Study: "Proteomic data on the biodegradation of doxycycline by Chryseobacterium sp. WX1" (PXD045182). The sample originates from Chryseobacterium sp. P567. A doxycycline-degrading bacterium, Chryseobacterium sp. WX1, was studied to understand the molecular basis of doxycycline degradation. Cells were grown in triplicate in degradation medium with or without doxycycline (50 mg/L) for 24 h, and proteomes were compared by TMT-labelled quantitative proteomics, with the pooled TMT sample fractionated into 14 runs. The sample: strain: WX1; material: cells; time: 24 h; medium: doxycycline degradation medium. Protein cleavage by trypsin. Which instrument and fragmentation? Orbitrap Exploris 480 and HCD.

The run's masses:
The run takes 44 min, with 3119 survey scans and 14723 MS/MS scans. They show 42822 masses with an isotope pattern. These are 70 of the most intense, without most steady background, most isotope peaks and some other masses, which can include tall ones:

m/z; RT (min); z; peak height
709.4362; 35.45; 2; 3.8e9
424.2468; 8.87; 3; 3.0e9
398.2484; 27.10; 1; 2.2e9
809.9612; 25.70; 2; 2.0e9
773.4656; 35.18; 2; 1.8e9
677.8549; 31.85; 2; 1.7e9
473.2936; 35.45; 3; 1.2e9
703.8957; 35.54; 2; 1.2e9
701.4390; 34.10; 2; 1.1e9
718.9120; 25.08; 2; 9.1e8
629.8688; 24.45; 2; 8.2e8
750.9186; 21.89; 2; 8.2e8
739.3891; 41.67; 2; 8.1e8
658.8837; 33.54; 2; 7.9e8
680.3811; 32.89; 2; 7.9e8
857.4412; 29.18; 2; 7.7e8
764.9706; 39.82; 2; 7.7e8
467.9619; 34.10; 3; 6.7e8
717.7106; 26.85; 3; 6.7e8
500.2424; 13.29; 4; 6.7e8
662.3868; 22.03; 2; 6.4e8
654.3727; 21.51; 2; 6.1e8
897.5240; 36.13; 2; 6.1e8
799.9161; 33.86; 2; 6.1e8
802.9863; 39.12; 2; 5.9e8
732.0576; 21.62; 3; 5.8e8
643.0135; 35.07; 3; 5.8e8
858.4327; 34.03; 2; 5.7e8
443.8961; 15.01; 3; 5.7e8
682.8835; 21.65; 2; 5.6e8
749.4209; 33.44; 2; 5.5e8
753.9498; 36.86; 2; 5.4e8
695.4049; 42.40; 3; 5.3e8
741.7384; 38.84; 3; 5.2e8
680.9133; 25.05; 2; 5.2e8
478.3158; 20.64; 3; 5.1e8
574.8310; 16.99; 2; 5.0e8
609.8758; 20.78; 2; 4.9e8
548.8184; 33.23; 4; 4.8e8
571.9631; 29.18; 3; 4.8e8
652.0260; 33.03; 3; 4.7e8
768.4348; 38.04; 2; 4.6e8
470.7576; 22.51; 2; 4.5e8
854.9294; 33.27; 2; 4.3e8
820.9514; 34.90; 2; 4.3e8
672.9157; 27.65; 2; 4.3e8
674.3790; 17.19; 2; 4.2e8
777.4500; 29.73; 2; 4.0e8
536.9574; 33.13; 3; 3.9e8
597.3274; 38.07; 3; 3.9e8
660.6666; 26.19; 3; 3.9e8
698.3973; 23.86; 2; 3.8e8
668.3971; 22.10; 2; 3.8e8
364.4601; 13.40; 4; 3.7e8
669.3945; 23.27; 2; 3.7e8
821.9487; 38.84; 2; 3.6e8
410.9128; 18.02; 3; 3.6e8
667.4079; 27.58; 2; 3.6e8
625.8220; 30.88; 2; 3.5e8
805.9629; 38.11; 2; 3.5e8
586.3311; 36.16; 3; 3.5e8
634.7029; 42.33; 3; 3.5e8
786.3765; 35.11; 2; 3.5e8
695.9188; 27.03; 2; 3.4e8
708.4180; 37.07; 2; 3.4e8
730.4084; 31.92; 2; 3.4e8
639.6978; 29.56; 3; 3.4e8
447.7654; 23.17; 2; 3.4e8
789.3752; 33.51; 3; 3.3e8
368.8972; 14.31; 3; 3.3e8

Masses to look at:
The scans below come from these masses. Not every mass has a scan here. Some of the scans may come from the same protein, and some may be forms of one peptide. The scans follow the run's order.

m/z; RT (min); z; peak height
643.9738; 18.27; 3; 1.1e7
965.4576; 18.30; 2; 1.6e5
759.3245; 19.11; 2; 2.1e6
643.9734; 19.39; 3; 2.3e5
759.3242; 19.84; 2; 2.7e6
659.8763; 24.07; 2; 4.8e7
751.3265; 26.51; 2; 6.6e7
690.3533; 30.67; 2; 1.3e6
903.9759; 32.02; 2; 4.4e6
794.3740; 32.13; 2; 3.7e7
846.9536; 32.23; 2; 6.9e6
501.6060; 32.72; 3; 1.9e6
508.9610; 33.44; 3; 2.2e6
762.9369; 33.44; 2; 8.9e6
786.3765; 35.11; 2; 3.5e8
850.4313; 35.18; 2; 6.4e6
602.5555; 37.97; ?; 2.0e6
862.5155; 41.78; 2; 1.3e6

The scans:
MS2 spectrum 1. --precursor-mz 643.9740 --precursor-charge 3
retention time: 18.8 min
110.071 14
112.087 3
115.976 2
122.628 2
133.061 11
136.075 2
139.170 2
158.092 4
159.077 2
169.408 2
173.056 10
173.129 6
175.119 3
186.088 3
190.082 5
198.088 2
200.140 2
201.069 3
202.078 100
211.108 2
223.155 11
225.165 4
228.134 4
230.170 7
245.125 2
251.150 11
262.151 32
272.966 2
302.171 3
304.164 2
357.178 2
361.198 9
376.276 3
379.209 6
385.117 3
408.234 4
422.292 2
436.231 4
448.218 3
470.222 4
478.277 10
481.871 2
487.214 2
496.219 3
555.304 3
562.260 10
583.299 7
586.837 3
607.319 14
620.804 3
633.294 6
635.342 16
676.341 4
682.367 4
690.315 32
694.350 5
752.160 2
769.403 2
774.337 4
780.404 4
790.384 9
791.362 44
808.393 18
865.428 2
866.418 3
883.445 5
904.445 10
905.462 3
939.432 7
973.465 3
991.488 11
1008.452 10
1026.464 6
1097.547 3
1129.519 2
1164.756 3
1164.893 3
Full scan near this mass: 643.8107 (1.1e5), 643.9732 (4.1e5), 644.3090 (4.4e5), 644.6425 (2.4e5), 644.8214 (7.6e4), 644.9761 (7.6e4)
Likeliest peptide: HIQVESNMSLTGANADSR
Confidence in the match: 99%
From: 4Fe-4S dicluster domain-containing protein (EU348_18225, A0A411DRM4, Chryseobacterium indologenes)
Explained peaks: 175.119 -> y1, 262.151 -> y2, 448.218 -> y4, 562.260 -> y5, 633.294 -> y6, 690.315 -> y7, 791.362 -> y8, 904.445 -> y9, 991.488 -> y10, 251.150 -> b2, 379.209 -> b3, 478.277 -> b4, 607.319 -> b5, 304.164 -> b5^2, 694.350 -> b6, 808.393 -> b7, 939.432 -> b8, 470.222 -> b8^2, 1026.464 -> b9, 620.804 -> b11^2, 158.092 -> y1-NH3, 245.125 -> y2-NH3, 774.337 -> y8-NH3, 973.465 -> y10-H2O, 361.198 -> b3-H2O, 676.341 -> b6-H2O, 790.384 -> b7-H2O, 1008.452 -> b9-H2O, 223.155 -> a2, 780.404 -> a7, 159.077 -> internal-TG, 186.088 -> internal-AN, 200.140 -> internal-QV-CO, 228.134 -> internal-QV, 302.171 -> internal-SLT, 357.178 -> internal-QVE, 110.071 -> imm. H, 112.087 -> imm. R-NH3

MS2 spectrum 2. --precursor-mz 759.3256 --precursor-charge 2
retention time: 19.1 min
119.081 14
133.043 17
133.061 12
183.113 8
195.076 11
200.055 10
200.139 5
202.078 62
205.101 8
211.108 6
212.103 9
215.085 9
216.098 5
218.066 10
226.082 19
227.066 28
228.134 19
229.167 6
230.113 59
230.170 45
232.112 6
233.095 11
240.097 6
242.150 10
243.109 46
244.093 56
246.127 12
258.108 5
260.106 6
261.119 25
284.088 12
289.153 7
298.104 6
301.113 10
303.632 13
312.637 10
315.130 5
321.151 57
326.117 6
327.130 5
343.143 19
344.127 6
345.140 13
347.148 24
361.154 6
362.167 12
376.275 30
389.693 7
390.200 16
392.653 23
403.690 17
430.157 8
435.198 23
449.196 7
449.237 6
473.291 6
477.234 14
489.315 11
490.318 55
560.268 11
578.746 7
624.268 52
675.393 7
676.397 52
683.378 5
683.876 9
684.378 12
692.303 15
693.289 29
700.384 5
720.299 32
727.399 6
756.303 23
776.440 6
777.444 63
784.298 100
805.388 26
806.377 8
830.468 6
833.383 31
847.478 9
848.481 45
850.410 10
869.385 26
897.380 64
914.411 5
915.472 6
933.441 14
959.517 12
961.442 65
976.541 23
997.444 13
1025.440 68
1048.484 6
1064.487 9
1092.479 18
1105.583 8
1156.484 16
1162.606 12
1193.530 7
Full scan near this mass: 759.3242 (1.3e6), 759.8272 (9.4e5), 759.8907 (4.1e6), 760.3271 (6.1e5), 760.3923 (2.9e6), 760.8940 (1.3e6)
Likeliest peptide: [TMT6plex]-C[Carbamidomethyl]SM[Oxidation]C[Carbamidomethyl]IQMTQN
Confidence in the match: 99%
From: 4Fe-4S dicluster domain-containing protein (EU348_18225, A0A411DRM4, Chryseobacterium indologenes)
Explained peaks: 133.061 -> y1, 261.119 -> y2, 362.167 -> y3, 390.200 -> b1, 477.234 -> b2, 624.268 -> b3, 784.298 -> b4, 897.380 -> b5, 1025.440 -> b6, 1156.484 -> b7, 243.109 -> y2-H2O, 244.093 -> y2-NH3, 345.140 -> y3-NH3, 560.268 -> b3-CH4SO, 720.299 -> b4-CH4SO, 833.383 -> b5-CH4SO, 961.442 -> b6-CH4SO, 1092.479 -> b7-CH4SO, 1193.530 -> b8-CH4SO, 449.237 -> a2, 756.303 -> a4, 869.385 -> a5, 997.444 -> a6, 343.143 -> internal-QMT-H2O, 361.154 -> internal-QMT, 133.043 -> imm. C(cam), 230.170 -> intact tag

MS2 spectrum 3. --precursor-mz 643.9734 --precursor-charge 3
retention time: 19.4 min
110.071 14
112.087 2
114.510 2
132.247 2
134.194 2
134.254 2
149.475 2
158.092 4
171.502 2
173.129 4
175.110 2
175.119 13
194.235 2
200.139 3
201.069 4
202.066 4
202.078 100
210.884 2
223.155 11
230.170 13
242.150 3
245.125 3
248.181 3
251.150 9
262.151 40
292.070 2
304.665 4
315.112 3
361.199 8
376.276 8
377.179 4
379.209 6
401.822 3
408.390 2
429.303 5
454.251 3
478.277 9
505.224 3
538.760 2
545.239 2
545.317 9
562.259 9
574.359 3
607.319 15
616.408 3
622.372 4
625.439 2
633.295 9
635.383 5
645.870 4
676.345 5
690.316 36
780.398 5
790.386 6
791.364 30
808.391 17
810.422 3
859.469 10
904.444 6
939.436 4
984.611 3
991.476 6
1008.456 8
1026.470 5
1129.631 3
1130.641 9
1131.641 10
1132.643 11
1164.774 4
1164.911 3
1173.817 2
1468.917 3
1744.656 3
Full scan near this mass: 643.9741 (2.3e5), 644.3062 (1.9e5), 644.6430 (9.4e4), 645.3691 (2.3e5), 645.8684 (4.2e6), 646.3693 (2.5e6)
The same precursor as scan 1. The peaks in common include that scan's y1, y2, y5, y6, y7, y8, y9 and y10.
Likeliest peptide: HIQVESNMSLTGANADSR
Confidence in the match: 99%
From: 4Fe-4S dicluster domain-containing protein (EU348_18225, A0A411DRM4, Chryseobacterium indologenes)
Explained peaks: 175.119 -> y1, 262.151 -> y2, 377.179 -> y3, 562.259 -> y5, 633.295 -> y6, 690.316 -> y7, 791.364 -> y8, 904.444 -> y9, 991.476 -> y10, 251.150 -> b2, 379.209 -> b3, 478.277 -> b4, 607.319 -> b5, 808.391 -> b7, 939.436 -> b8, 1026.470 -> b9, 158.092 -> y1-NH3, 245.125 -> y2-NH3, 361.199 -> b3-H2O, 676.345 -> b6-H2O, 790.386 -> b7-H2O, 1008.456 -> b9-H2O, 505.224 -> b9-NH3^2, 223.155 -> a2, 780.398 -> a7, 242.150 -> internal-IQ, 110.071 -> imm. H, 112.087 -> imm. R-NH3

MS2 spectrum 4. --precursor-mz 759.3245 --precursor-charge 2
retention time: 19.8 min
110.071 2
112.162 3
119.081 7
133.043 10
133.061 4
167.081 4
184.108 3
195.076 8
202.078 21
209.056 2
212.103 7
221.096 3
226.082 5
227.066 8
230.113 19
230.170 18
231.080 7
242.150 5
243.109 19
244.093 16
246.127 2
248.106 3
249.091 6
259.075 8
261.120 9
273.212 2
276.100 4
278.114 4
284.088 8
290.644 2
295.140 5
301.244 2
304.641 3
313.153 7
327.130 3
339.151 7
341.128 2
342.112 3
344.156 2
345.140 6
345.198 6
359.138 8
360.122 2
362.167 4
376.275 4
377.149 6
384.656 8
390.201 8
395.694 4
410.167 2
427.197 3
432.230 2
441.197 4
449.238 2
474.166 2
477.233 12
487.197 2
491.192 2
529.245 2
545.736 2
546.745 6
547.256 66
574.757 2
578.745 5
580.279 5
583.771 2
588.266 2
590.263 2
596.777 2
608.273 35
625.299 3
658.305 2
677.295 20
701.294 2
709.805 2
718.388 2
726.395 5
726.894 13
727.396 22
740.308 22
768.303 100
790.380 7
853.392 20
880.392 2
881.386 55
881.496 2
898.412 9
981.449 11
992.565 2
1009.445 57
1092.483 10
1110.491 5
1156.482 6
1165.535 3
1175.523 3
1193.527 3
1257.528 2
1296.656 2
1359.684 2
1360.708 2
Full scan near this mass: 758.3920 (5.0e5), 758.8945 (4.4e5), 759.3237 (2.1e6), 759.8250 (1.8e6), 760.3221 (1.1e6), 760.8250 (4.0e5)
Same precursor as scan 2. A modification may sit on another residue here, which would move the fragments between the two sites. The peaks in common include that scan's b1, b2, b7, y1, y2 and y3.
Likeliest peptide: [TMT6plex]-C[Carbamidomethyl]SMC[Carbamidomethyl]IQM[Oxidation]TQN
Confidence in the match: 99%
From: 4Fe-4S dicluster domain-containing protein (EU348_18225, A0A411DRM4, Chryseobacterium indologenes)
Explained peaks: 133.061 -> y1, 261.120 -> y2, 362.167 -> y3, 390.201 -> b1, 477.233 -> b2, 608.273 -> b3, 768.303 -> b4, 881.386 -> b5, 1009.445 -> b6, 1156.482 -> b7, 1257.528 -> b8, 243.109 -> y2-H2O, 244.093 -> y2-NH3, 344.156 -> y3-H2O, 345.140 -> y3-NH3, 491.192 -> y4-H2O, 590.263 -> b3-H2O, 1092.483 -> b7-CH4SO, 1193.527 -> b8-CH4SO, 449.238 -> a2, 580.279 -> a3, 740.308 -> a4, 853.392 -> a5, 981.449 -> a6, 359.138 -> internal-QM[Oxidation]T-H2O, 377.149 -> internal-QM[Oxidation]T, 133.043 -> imm. C(cam), 230.170 -> intact tag

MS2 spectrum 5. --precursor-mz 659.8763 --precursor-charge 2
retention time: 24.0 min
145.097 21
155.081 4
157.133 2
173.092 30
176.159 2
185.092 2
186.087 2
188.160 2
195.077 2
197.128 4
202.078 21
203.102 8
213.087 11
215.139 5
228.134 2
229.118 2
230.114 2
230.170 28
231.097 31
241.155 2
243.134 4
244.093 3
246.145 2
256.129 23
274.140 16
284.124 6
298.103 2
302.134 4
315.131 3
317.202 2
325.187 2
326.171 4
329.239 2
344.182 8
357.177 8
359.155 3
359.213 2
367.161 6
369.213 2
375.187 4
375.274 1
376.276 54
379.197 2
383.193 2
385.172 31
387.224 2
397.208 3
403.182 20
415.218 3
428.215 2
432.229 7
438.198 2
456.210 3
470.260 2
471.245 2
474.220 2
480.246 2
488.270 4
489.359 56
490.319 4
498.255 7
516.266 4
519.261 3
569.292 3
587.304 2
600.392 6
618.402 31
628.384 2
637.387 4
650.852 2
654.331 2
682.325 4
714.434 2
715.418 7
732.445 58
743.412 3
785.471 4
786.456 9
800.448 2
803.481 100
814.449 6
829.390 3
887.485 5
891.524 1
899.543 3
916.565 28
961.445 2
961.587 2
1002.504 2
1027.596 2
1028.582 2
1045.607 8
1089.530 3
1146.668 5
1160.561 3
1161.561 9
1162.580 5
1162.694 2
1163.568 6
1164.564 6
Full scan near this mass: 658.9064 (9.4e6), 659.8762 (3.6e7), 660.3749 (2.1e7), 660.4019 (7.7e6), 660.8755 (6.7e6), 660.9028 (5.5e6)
Likeliest peptide: TATEIANELK[TMT6plex]
Confidence in the match: 99%
From: 4Fe-4S dicluster domain-containing protein (EU348_18225, A0A411DRM4, Chryseobacterium indologenes)
Explained peaks: 376.276 -> y1, 489.359 -> y2, 618.402 -> y3, 732.445 -> y4, 803.481 -> y5, 916.565 -> y6, 1045.607 -> y7, 173.092 -> b2, 274.140 -> b3, 403.182 -> b4, 516.266 -> b5, 587.304 -> b6, 600.392 -> y3-H2O, 714.434 -> y4-H2O, 715.418 -> y4-NH3, 785.471 -> y5-H2O, 786.456 -> y5-NH3, 899.543 -> y6-NH3, 1027.596 -> y7-H2O, 1028.582 -> y7-NH3, 155.081 -> b2-H2O, 256.129 -> b3-H2O, 385.172 -> b4-H2O, 498.255 -> b5-H2O, 569.292 -> b6-H2O, 145.097 -> a2, 246.145 -> a3, 375.187 -> a4, 488.270 -> a5, 186.087 -> internal-AN, 203.102 -> internal-TE-CO, 213.087 -> internal-TE-H2O, 215.139 -> internal-EI-CO, 231.097 -> internal-TE, 243.134 -> internal-EI, 244.093 -> internal-NE, 284.124 -> internal-ATE-H2O, 302.134 -> internal-ATE, 315.131 -> internal-ANE, 326.171 -> internal-TEI-H2O, 344.182 -> internal-TEI, 357.177 -> internal-NEL, 415.218 -> internal-ATEI, 428.215 -> internal-EIAN, 230.170 -> intact tag

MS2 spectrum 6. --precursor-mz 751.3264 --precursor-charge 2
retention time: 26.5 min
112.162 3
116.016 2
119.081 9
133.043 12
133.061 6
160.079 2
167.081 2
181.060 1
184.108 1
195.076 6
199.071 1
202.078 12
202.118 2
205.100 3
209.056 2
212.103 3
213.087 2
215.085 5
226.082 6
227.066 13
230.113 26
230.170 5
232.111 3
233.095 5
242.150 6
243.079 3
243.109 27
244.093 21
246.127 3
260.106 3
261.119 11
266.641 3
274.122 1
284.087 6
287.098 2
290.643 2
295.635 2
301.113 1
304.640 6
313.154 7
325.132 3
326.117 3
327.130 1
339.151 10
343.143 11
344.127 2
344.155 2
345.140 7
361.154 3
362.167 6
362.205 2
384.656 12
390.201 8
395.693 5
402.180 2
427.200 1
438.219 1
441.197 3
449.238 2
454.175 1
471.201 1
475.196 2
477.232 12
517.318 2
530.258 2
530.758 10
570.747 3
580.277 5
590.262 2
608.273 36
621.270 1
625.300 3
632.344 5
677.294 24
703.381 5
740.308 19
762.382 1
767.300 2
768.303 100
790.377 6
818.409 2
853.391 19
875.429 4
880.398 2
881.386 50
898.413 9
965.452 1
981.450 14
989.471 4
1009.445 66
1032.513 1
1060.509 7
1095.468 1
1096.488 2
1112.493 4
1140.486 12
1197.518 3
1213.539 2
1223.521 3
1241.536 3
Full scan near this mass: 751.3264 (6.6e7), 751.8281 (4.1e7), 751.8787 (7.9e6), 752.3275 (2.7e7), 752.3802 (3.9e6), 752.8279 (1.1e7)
Against scan 4, this peptide measures about 16.00 Da lighter. The peaks in common include scan 4's b2, b3, b4, b5, b6, y1, y2 and y3. Moved by the same mass: that scan's b7 to 1140.486, b8 to 1241.536.
Likeliest peptide: [TMT6plex]-C[Carbamidomethyl]SMC[Carbamidomethyl]IQMTQN
Confidence in the match: 99%
From: 4Fe-4S dicluster domain-containing protein (EU348_18225, A0A411DRM4, Chryseobacterium indologenes)
Explained peaks: 133.061 -> y1, 261.119 -> y2, 362.167 -> y3, 621.270 -> y5, 390.201 -> b1, 477.232 -> b2, 608.273 -> b3, 768.303 -> b4, 881.386 -> b5, 1009.445 -> b6, 1140.486 -> b7, 1241.536 -> b8, 243.109 -> y2-H2O, 244.093 -> y2-NH3, 344.155 -> y3-H2O, 345.140 -> y3-NH3, 475.196 -> y4-H2O, 590.262 -> b3-H2O, 1223.521 -> b8-H2O, 362.205 -> a1, 449.238 -> a2, 580.277 -> a3, 740.308 -> a4, 853.391 -> a5, 981.450 -> a6, 1112.493 -> a7, 1213.539 -> a8, 202.118 -> internal-TQ-CO, 205.100 -> internal-MT-CO, 212.103 -> internal-TQ-H2O, 215.085 -> internal-MT-H2O, 230.113 -> internal-TQ, 232.111 -> internal-QM-CO, 233.095 -> internal-MT, 242.150 -> internal-IQ, 246.127 -> internal-C[Carbamidomethyl]I-CO, 260.106 -> internal-QM, 274.122 -> internal-C[Carbamidomethyl]I, 343.143 -> internal-QMT-H2O, 361.154 -> internal-QMT, 402.180 -> internal-C[Carbamidomethyl]IQ, 133.043 -> imm. C(cam), 230.170 -> intact tag

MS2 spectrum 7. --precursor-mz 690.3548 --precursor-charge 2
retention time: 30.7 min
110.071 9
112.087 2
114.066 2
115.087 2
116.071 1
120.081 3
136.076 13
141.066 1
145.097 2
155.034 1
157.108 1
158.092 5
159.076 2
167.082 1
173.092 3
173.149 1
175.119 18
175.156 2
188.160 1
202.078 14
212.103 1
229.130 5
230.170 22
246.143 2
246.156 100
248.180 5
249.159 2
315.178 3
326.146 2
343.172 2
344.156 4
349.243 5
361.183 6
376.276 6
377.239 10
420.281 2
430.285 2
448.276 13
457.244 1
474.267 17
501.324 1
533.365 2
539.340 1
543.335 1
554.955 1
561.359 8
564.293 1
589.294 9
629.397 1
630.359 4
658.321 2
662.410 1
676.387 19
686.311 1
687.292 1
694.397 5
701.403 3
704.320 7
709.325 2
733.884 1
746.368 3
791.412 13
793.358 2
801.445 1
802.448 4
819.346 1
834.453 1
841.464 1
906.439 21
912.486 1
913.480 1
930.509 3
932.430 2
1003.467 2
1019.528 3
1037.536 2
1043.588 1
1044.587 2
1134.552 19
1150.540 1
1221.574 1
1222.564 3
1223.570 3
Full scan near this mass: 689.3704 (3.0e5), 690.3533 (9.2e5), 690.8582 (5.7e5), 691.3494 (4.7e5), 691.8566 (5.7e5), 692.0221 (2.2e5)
Likeliest peptide: [TMT6plex]-FAIDN[Deamidated]DLN[Deamidated]AR
Confidence in the match: 99%
From: a variant or close relative of 4Fe-4S dicluster domain-containing protein (EU348_18225, A0A411DRM4, Chryseobacterium indologenes)
Explained peaks: 175.119 -> y1, 246.156 -> y2, 361.183 -> y3, 474.267 -> y4, 589.294 -> y5, 704.320 -> y6, 819.346 -> y7, 932.430 -> y8, 1003.467 -> y9, 377.239 -> b1, 448.276 -> b2, 561.359 -> b3, 676.387 -> b4, 791.412 -> b5, 906.439 -> b6, 1019.528 -> b7, 1134.552 -> b8, 157.108 -> y1-H2O, 158.092 -> y1-NH3, 229.130 -> y2-NH3, 343.172 -> y3-H2O, 344.156 -> y3-NH3, 457.244 -> y4-NH3, 686.311 -> y6-H2O, 687.292 -> y6-NH3, 349.243 -> a1, 420.281 -> a2, 533.365 -> a3, 112.087 -> imm. R-NH3, 120.081 -> imm. F, 230.170 -> intact tag

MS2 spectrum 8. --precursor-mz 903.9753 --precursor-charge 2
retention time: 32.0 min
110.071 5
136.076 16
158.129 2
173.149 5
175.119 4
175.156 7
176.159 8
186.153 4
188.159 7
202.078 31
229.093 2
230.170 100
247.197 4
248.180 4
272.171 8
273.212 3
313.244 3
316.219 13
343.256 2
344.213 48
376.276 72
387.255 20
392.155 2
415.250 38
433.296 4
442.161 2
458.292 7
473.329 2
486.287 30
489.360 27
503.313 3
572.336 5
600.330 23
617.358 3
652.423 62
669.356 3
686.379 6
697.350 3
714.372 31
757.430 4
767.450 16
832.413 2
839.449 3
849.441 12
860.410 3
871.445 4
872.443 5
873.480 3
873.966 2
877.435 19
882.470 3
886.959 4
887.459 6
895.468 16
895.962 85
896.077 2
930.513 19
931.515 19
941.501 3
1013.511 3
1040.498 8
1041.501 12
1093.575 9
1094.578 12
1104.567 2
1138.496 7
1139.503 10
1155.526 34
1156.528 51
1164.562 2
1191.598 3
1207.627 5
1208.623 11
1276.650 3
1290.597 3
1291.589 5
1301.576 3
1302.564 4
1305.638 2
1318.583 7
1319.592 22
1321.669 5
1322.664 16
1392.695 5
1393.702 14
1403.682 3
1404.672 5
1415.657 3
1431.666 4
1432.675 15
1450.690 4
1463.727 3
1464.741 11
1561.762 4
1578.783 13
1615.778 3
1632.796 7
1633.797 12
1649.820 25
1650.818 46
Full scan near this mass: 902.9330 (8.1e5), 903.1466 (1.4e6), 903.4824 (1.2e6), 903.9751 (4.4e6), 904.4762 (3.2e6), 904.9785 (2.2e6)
Likeliest peptide: [TMT6plex]-NAANNYYDYLK[TMT6plex]
Confidence in the match: 99%
From: 4Fe-4S dicluster domain-containing protein (EU348_18225, A0A411DRM4, Chryseobacterium indologenes)
Explained peaks: 376.276 -> y1, 489.360 -> y2, 652.423 -> y3, 767.450 -> y4, 930.513 -> y5, 1093.575 -> y6, 1207.627 -> y7, 1321.669 -> y8, 1392.695 -> y9, 1463.727 -> y10, 344.213 -> b1, 415.250 -> b2, 486.287 -> b3, 600.330 -> b4, 714.372 -> b5, 877.435 -> b6, 1040.498 -> b7, 1155.526 -> b8, 1318.583 -> b9, 1431.666 -> b10, 697.350 -> b5-NH3, 860.410 -> b6-NH3, 1138.496 -> b8-NH3, 316.219 -> a1, 387.255 -> a2, 458.292 -> a3, 572.336 -> a4, 686.379 -> a5, 849.441 -> a6, 1290.597 -> a9, 1403.682 -> a10, 895.468 -> precursor-NH3^2, 229.093 -> internal-NN, 392.155 -> internal-NNY, 442.161 -> internal-YYD, 136.076 -> imm. Y, 230.170 -> intact tag, 931.515 -> y5+i

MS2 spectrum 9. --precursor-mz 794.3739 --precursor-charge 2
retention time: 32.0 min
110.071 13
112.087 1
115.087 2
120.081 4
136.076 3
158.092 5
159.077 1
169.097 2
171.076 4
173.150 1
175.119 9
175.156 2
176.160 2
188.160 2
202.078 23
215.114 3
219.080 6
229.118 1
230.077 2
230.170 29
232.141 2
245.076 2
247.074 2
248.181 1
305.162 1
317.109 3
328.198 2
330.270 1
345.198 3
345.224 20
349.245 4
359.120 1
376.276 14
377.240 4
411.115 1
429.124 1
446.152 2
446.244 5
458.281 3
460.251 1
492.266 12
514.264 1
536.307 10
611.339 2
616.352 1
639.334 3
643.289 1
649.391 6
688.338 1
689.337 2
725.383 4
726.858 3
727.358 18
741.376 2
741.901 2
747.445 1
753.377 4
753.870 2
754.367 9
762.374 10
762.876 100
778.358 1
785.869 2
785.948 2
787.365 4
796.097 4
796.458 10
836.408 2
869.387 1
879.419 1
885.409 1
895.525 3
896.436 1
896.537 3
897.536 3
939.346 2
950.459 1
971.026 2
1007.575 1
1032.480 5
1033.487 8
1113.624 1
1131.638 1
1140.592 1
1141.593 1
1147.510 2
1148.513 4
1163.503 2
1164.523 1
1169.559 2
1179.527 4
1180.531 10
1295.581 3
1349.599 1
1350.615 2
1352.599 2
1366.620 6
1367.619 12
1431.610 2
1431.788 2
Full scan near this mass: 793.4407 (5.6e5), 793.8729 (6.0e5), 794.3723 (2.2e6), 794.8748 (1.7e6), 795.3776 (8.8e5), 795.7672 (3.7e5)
Likeliest peptide: [TMT6plex]-FDFNM[Oxidation]NNDLGR
Confidence in the match: 99%
From: 4Fe-4S dicluster domain-containing protein (EU348_18225, A0A411DRM4, Chryseobacterium indologenes)
Explained peaks: 175.119 -> y1, 232.141 -> y2, 345.224 -> y3, 460.251 -> y4, 688.338 -> y6, 377.240 -> b1, 492.266 -> b2, 639.334 -> b3, 753.377 -> b4, 158.092 -> y1-NH3, 215.114 -> y2-NH3, 328.198 -> y3-NH3, 1032.480 -> y9-CH4SO, 1147.510 -> y10-CH4SO, 836.408 -> b5-CH4SO, 950.459 -> b6-CH4SO, 1179.527 -> b8-CH4SO, 349.245 -> a1, 611.339 -> a3, 725.383 -> a4, 762.374 -> precursor-CH4SO^2, 785.869 -> precursor-NH3^2, 112.087 -> imm. R-NH3, 120.081 -> imm. F, 230.170 -> intact tag

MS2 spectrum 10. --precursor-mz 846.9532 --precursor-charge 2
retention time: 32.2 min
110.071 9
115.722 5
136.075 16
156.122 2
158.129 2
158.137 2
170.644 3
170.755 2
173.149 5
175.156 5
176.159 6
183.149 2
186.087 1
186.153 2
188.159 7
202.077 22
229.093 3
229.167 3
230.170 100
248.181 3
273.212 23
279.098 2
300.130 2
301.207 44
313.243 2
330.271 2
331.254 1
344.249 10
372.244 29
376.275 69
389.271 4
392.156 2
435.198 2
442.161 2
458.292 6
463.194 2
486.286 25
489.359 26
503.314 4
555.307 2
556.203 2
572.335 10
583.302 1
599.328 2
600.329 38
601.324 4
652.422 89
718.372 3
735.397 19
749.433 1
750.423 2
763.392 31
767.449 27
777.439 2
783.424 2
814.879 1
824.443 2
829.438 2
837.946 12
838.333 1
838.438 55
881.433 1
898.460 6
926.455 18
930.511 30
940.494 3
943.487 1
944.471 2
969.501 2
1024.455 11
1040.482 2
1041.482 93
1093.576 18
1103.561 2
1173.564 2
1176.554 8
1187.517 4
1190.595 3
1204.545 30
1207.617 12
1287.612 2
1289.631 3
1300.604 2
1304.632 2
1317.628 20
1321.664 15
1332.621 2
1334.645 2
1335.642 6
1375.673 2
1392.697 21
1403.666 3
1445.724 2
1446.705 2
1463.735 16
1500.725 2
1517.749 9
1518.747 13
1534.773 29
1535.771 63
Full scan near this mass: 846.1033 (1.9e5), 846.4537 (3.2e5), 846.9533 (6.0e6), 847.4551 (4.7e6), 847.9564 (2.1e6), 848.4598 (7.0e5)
Relative to scan 8, this peptide measures about 114.04 Da lighter. The peaks in common include scan 8's y2, y3, y4, y5, y6, y7, y8 and y9. Moved by the same mass: that scan's b2 to 301.207 (b1 here), b3 to 372.244 (b2 here), b4 to 486.286 (b3 here), b5 to 600.329 (b4 here), b6 to 763.392 (b5 here).
Likeliest peptide: [TMT6plex]-AANNYYDYLK[TMT6plex]
Confidence in the match: 99%
From: 4Fe-4S dicluster domain-containing protein (EU348_18225, A0A411DRM4, Chryseobacterium indologenes)
Explained peaks: 376.275 -> y1, 489.359 -> y2, 652.422 -> y3, 767.449 -> y4, 930.511 -> y5, 1093.576 -> y6, 1207.617 -> y7, 1321.664 -> y8, 1392.697 -> y9, 301.207 -> b1, 372.244 -> b2, 486.286 -> b3, 600.329 -> b4, 763.392 -> b5, 926.455 -> b6, 1041.482 -> b7, 1204.545 -> b8, 1317.628 -> b9, 749.433 -> y4-H2O, 750.423 -> y4-NH3, 1190.595 -> y7-NH3, 1304.632 -> y8-NH3, 1375.673 -> y9-NH3, 583.302 -> b4-NH3, 1024.455 -> b7-NH3, 1187.517 -> b8-NH3, 1300.604 -> b9-NH3, 273.212 -> a1, 344.249 -> a2, 458.292 -> a3, 572.335 -> a4, 735.397 -> a5, 898.460 -> a6, 1176.554 -> a8, 1289.631 -> a9, 837.946 -> precursor-H2O^2, 838.438 -> precursor-NH3^2, 186.087 -> internal-AN, 229.093 -> internal-NN, 279.098 -> internal-YD, 300.130 -> internal-ANN, 392.156 -> internal-NNY, 442.161 -> internal-YYD, 463.194 -> internal-ANNY, 556.203 -> internal-NYYD, 136.075 -> imm. Y, 230.170 -> intact tag

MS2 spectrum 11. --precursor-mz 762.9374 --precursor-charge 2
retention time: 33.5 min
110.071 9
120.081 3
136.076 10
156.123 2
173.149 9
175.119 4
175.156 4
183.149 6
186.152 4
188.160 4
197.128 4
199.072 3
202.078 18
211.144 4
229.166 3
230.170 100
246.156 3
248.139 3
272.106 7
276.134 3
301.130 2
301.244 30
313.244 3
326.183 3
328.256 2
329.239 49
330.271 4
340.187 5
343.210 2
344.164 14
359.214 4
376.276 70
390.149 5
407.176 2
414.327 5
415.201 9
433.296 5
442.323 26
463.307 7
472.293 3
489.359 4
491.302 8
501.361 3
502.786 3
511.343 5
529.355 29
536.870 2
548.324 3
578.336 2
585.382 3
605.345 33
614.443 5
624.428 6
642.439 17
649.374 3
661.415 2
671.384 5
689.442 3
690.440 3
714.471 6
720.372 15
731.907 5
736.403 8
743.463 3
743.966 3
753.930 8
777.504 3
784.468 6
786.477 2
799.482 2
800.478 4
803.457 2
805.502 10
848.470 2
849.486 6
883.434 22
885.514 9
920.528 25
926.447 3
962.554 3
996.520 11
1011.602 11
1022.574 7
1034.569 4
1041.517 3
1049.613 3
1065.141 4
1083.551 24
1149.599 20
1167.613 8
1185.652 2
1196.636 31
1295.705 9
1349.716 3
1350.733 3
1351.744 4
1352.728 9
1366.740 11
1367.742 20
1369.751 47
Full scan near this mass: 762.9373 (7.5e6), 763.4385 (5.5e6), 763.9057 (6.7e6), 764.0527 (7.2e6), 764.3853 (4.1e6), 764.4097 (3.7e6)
Likeliest peptide: [TMT6plex]-VLSLYDNDK[TMT6plex]
Confidence in the match: 99%
From: 4Fe-4S dicluster domain-containing protein (EU348_18225, A0A411DRM4, Chryseobacterium indologenes)
Explained peaks: 376.276 -> y1, 491.302 -> y2, 605.345 -> y3, 720.372 -> y4, 883.434 -> y5, 996.520 -> y6, 1083.551 -> y7, 1196.636 -> y8, 329.239 -> b1, 442.323 -> b2, 529.355 -> b3, 642.439 -> b4, 805.502 -> b5, 920.528 -> b6, 1034.569 -> b7, 1149.599 -> b8, 511.343 -> b3-H2O, 624.428 -> b4-H2O, 301.244 -> a1, 414.327 -> a2, 501.361 -> a3, 614.443 -> a4, 777.504 -> a5, 753.930 -> precursor-H2O^2, 136.076 -> imm. Y, 230.170 -> intact tag

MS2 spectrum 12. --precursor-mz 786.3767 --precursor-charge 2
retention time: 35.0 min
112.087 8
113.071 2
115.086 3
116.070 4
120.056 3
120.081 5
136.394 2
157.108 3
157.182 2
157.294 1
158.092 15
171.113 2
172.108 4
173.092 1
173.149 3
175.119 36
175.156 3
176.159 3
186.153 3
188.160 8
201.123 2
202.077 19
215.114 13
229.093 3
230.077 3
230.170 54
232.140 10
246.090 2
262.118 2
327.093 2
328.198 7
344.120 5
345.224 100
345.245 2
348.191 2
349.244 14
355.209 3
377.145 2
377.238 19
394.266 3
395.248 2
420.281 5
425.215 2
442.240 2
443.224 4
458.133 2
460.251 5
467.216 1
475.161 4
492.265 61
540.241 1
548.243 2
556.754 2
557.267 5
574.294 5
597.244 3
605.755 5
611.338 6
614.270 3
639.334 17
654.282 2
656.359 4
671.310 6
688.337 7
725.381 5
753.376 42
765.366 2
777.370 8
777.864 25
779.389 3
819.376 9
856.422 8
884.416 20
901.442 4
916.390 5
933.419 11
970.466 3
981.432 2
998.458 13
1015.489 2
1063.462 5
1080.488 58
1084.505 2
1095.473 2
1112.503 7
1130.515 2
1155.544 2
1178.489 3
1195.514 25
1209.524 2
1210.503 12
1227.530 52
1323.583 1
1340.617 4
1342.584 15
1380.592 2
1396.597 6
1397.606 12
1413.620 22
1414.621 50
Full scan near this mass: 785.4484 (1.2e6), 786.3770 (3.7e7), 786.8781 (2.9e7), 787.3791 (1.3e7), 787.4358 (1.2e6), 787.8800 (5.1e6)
Compared with scan 9, this peptide measures about 15.99 Da lighter. Shared peaks include scan 9's b2, b3, b4, y1, y2, y3, y4 and y6.
Likeliest peptide: [TMT6plex]-FDFNMNNDLGR
Confidence in the match: 99%
From: 4Fe-4S dicluster domain-containing protein (EU348_18225, A0A411DRM4, Chryseobacterium indologenes)
Explained peaks: 175.119 -> y1, 232.140 -> y2, 345.224 -> y3, 460.251 -> y4, 574.294 -> y5, 688.337 -> y6, 819.376 -> y7, 933.419 -> y8, 467.216 -> y8^2, 1080.488 -> y9, 1195.514 -> y10, 377.238 -> b1, 492.265 -> b2, 639.334 -> b3, 753.376 -> b4, 884.416 -> b5, 998.458 -> b6, 1112.503 -> b7, 1227.530 -> b8, 1340.617 -> b9, 157.108 -> y1-H2O, 158.092 -> y1-NH3, 215.114 -> y2-NH3, 328.198 -> y3-NH3, 442.240 -> y4-H2O, 443.224 -> y4-NH3, 557.267 -> y5-NH3, 671.310 -> y6-NH3, 916.390 -> y8-NH3, 1063.462 -> y9-NH3, 1178.489 -> y10-NH3, 981.432 -> b6-NH3, 1095.473 -> b7-NH3, 1209.524 -> b8-H2O, 1210.503 -> b8-NH3, 1323.583 -> b9-NH3, 349.244 -> a1, 611.338 -> a3, 725.381 -> a4, 856.422 -> a5, 970.466 -> a6, 1084.505 -> a7, 777.370 -> precursor-H2O^2, 777.864 -> precursor-NH3^2, 171.113 -> internal-LG, 229.093 -> internal-NN, 230.077 -> internal-ND, 246.090 -> internal-NM, 262.118 -> internal-FN, 344.120 -> internal-NND, 377.145 -> internal-DFN, 475.161 -> internal-MNND, 112.087 -> imm. R-NH3, 120.081 -> imm. F, 230.170 -> intact tag

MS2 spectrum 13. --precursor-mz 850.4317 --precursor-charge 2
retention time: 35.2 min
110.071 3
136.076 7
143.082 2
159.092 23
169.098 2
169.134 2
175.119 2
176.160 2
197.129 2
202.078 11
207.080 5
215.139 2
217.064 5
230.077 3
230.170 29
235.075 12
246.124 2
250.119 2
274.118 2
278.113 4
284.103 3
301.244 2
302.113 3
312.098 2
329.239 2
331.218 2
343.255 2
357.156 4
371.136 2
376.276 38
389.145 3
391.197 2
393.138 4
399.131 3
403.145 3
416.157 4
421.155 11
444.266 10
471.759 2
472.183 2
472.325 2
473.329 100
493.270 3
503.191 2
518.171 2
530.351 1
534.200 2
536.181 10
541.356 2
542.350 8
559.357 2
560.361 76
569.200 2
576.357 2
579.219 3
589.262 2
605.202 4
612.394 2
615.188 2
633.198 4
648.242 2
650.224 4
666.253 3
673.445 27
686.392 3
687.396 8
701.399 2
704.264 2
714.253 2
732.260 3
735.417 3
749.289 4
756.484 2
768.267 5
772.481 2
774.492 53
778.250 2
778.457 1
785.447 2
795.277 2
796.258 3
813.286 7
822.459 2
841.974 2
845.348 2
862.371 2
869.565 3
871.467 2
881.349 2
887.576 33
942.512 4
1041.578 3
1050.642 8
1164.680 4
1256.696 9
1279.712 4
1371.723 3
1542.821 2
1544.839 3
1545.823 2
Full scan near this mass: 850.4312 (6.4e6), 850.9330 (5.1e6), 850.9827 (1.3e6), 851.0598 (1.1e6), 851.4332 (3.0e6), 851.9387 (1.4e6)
Likeliest peptide: M[Oxidation]SWDNYLTISPK[TMT6plex]
Confidence in the match: 99%
From: 4Fe-4S dicluster domain-containing protein (EU348_18225, A0A411DRM4, Chryseobacterium indologenes)
Explained peaks: 376.276 -> y1, 473.329 -> y2, 560.361 -> y3, 673.445 -> y4, 774.492 -> y5, 887.576 -> y6, 1050.642 -> y7, 1164.680 -> y8, 1279.712 -> y9, 235.075 -> b2, 421.155 -> b3, 536.181 -> b4, 650.224 -> b5, 813.286 -> b6, 542.350 -> y3-H2O, 756.484 -> y5-H2O, 869.565 -> y6-H2O, 217.064 -> b2-H2O, 357.156 -> b3-CH4SO, 403.145 -> b3-H2O, 472.183 -> b4-CH4SO, 518.171 -> b4-H2O, 633.198 -> b5-NH3, 749.289 -> b6-CH4SO, 795.277 -> b6-H2O, 796.258 -> b6-NH3, 862.371 -> b7-CH4SO, 207.080 -> a2, 197.129 -> internal-LT-H2O, 215.139 -> internal-LT, 230.077 -> internal-DN, 246.124 -> internal-SW-CO, 250.119 -> internal-NY-CO, 274.118 -> internal-SW, 278.113 -> internal-NY, 302.113 -> internal-WD, 371.136 -> internal-SWD-H2O, 389.145 -> internal-SWD, 391.197 -> internal-NYL, 393.138 -> internal-DNY, 416.157 -> internal-WDN, 503.191 -> internal-SWDN, 579.219 -> internal-WDNY, 136.076 -> imm. Y, 159.092 -> imm. W, 230.170 -> intact tag

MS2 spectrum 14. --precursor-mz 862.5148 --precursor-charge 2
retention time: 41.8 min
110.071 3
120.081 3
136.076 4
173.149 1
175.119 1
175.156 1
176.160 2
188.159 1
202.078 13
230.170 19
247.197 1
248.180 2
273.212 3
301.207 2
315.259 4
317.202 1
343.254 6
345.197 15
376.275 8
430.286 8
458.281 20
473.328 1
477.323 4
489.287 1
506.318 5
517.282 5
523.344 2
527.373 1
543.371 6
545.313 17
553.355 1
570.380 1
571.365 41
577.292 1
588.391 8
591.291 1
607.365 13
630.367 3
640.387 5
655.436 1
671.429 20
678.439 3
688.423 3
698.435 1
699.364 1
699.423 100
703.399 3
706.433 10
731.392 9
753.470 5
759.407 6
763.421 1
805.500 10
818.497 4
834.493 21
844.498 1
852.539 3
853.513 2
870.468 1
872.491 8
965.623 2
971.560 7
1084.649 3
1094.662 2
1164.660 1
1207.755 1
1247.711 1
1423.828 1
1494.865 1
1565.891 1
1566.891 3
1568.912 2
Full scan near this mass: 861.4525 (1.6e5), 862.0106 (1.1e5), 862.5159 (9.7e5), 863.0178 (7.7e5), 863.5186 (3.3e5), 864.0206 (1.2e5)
Likeliest peptide: [TMT6plex]-ASELELVLYTK[TMT6plex]
Confidence in the match: 99%
From: 4Fe-4S dicluster domain-containing protein (EU348_18225, A0A411DRM4, Chryseobacterium indologenes)
Explained peaks: 376.275 -> y1, 477.323 -> y2, 640.387 -> y3, 753.470 -> y4, 852.539 -> y5, 965.623 -> y6, 1094.662 -> y7, 1207.755 -> y8, 1423.828 -> y10, 301.207 -> b1, 517.282 -> b3, 630.367 -> b4, 759.407 -> b5, 872.491 -> b6, 971.560 -> b7, 1084.649 -> b8, 1247.711 -> b9, 273.212 -> a1, 489.287 -> a3, 844.498 -> a6, 853.513 -> precursor-H2O^2, 136.076 -> imm. Y, 230.170 -> intact tag

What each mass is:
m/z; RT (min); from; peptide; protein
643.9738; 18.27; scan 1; HIQVESNMSLTGANADSR; 4Fe-4S dicluster domain-containing protein (A0A411DRM4)
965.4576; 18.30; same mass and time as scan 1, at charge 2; HIQVESNMSLTGANADSR; 4Fe-4S dicluster domain-containing protein (A0A411DRM4)
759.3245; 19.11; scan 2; [TMT6plex]-C[Carbamidomethyl]SM[Oxidation]C[Carbamidomethyl]IQMTQN; 4Fe-4S dicluster domain-containing protein (A0A411DRM4)
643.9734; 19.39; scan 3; HIQVESNMSLTGANADSR; 4Fe-4S dicluster domain-containing protein (A0A411DRM4)
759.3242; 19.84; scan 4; [TMT6plex]-C[Carbamidomethyl]SMC[Carbamidomethyl]IQM[Oxidation]TQN; 4Fe-4S dicluster domain-containing protein (A0A411DRM4)
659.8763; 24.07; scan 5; TATEIANELK[TMT6plex]; 4Fe-4S dicluster domain-containing protein (A0A411DRM4)
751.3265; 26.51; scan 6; [TMT6plex]-C[Carbamidomethyl]SMC[Carbamidomethyl]IQMTQN; 4Fe-4S dicluster domain-containing protein (A0A411DRM4)
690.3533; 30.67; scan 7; [TMT6plex]-FAIDN[Deamidated]DLN[Deamidated]AR; a variant or close relative of 4Fe-4S dicluster domain-containing protein (A0A411DRM4)
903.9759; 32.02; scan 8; [TMT6plex]-NAANNYYDYLK[TMT6plex]; 4Fe-4S dicluster domain-containing protein (A0A411DRM4)
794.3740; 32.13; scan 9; [TMT6plex]-FDFNM[Oxidation]NNDLGR; 4Fe-4S dicluster domain-containing protein (A0A411DRM4)
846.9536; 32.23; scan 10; [TMT6plex]-AANNYYDYLK[TMT6plex]; 4Fe-4S dicluster domain-containing protein (A0A411DRM4)
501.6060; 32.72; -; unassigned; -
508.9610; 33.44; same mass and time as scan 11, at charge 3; [TMT6plex]-VLSLYDNDK[TMT6plex]; 4Fe-4S dicluster domain-containing protein (A0A411DRM4)
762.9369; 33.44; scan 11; [TMT6plex]-VLSLYDNDK[TMT6plex]; 4Fe-4S dicluster domain-containing protein (A0A411DRM4)
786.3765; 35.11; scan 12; [TMT6plex]-FDFNMNNDLGR; 4Fe-4S dicluster domain-containing protein (A0A411DRM4)
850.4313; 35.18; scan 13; M[Oxidation]SWDNYLTISPK[TMT6plex]; 4Fe-4S dicluster domain-containing protein (A0A411DRM4)
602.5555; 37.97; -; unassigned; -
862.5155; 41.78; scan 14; [TMT6plex]-ASELELVLYTK[TMT6plex]; 4Fe-4S dicluster domain-containing protein (A0A411DRM4)

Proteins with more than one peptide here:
- Scans 1, 2, 3, 4, 5, 6, 7, 8, 9, 10, 11, 12, 13 and 14: 10 peptides of 4Fe-4S dicluster domain-containing protein (EU348_18225, A0A411DRM4, Chryseobacterium indologenes) or of its close relatives.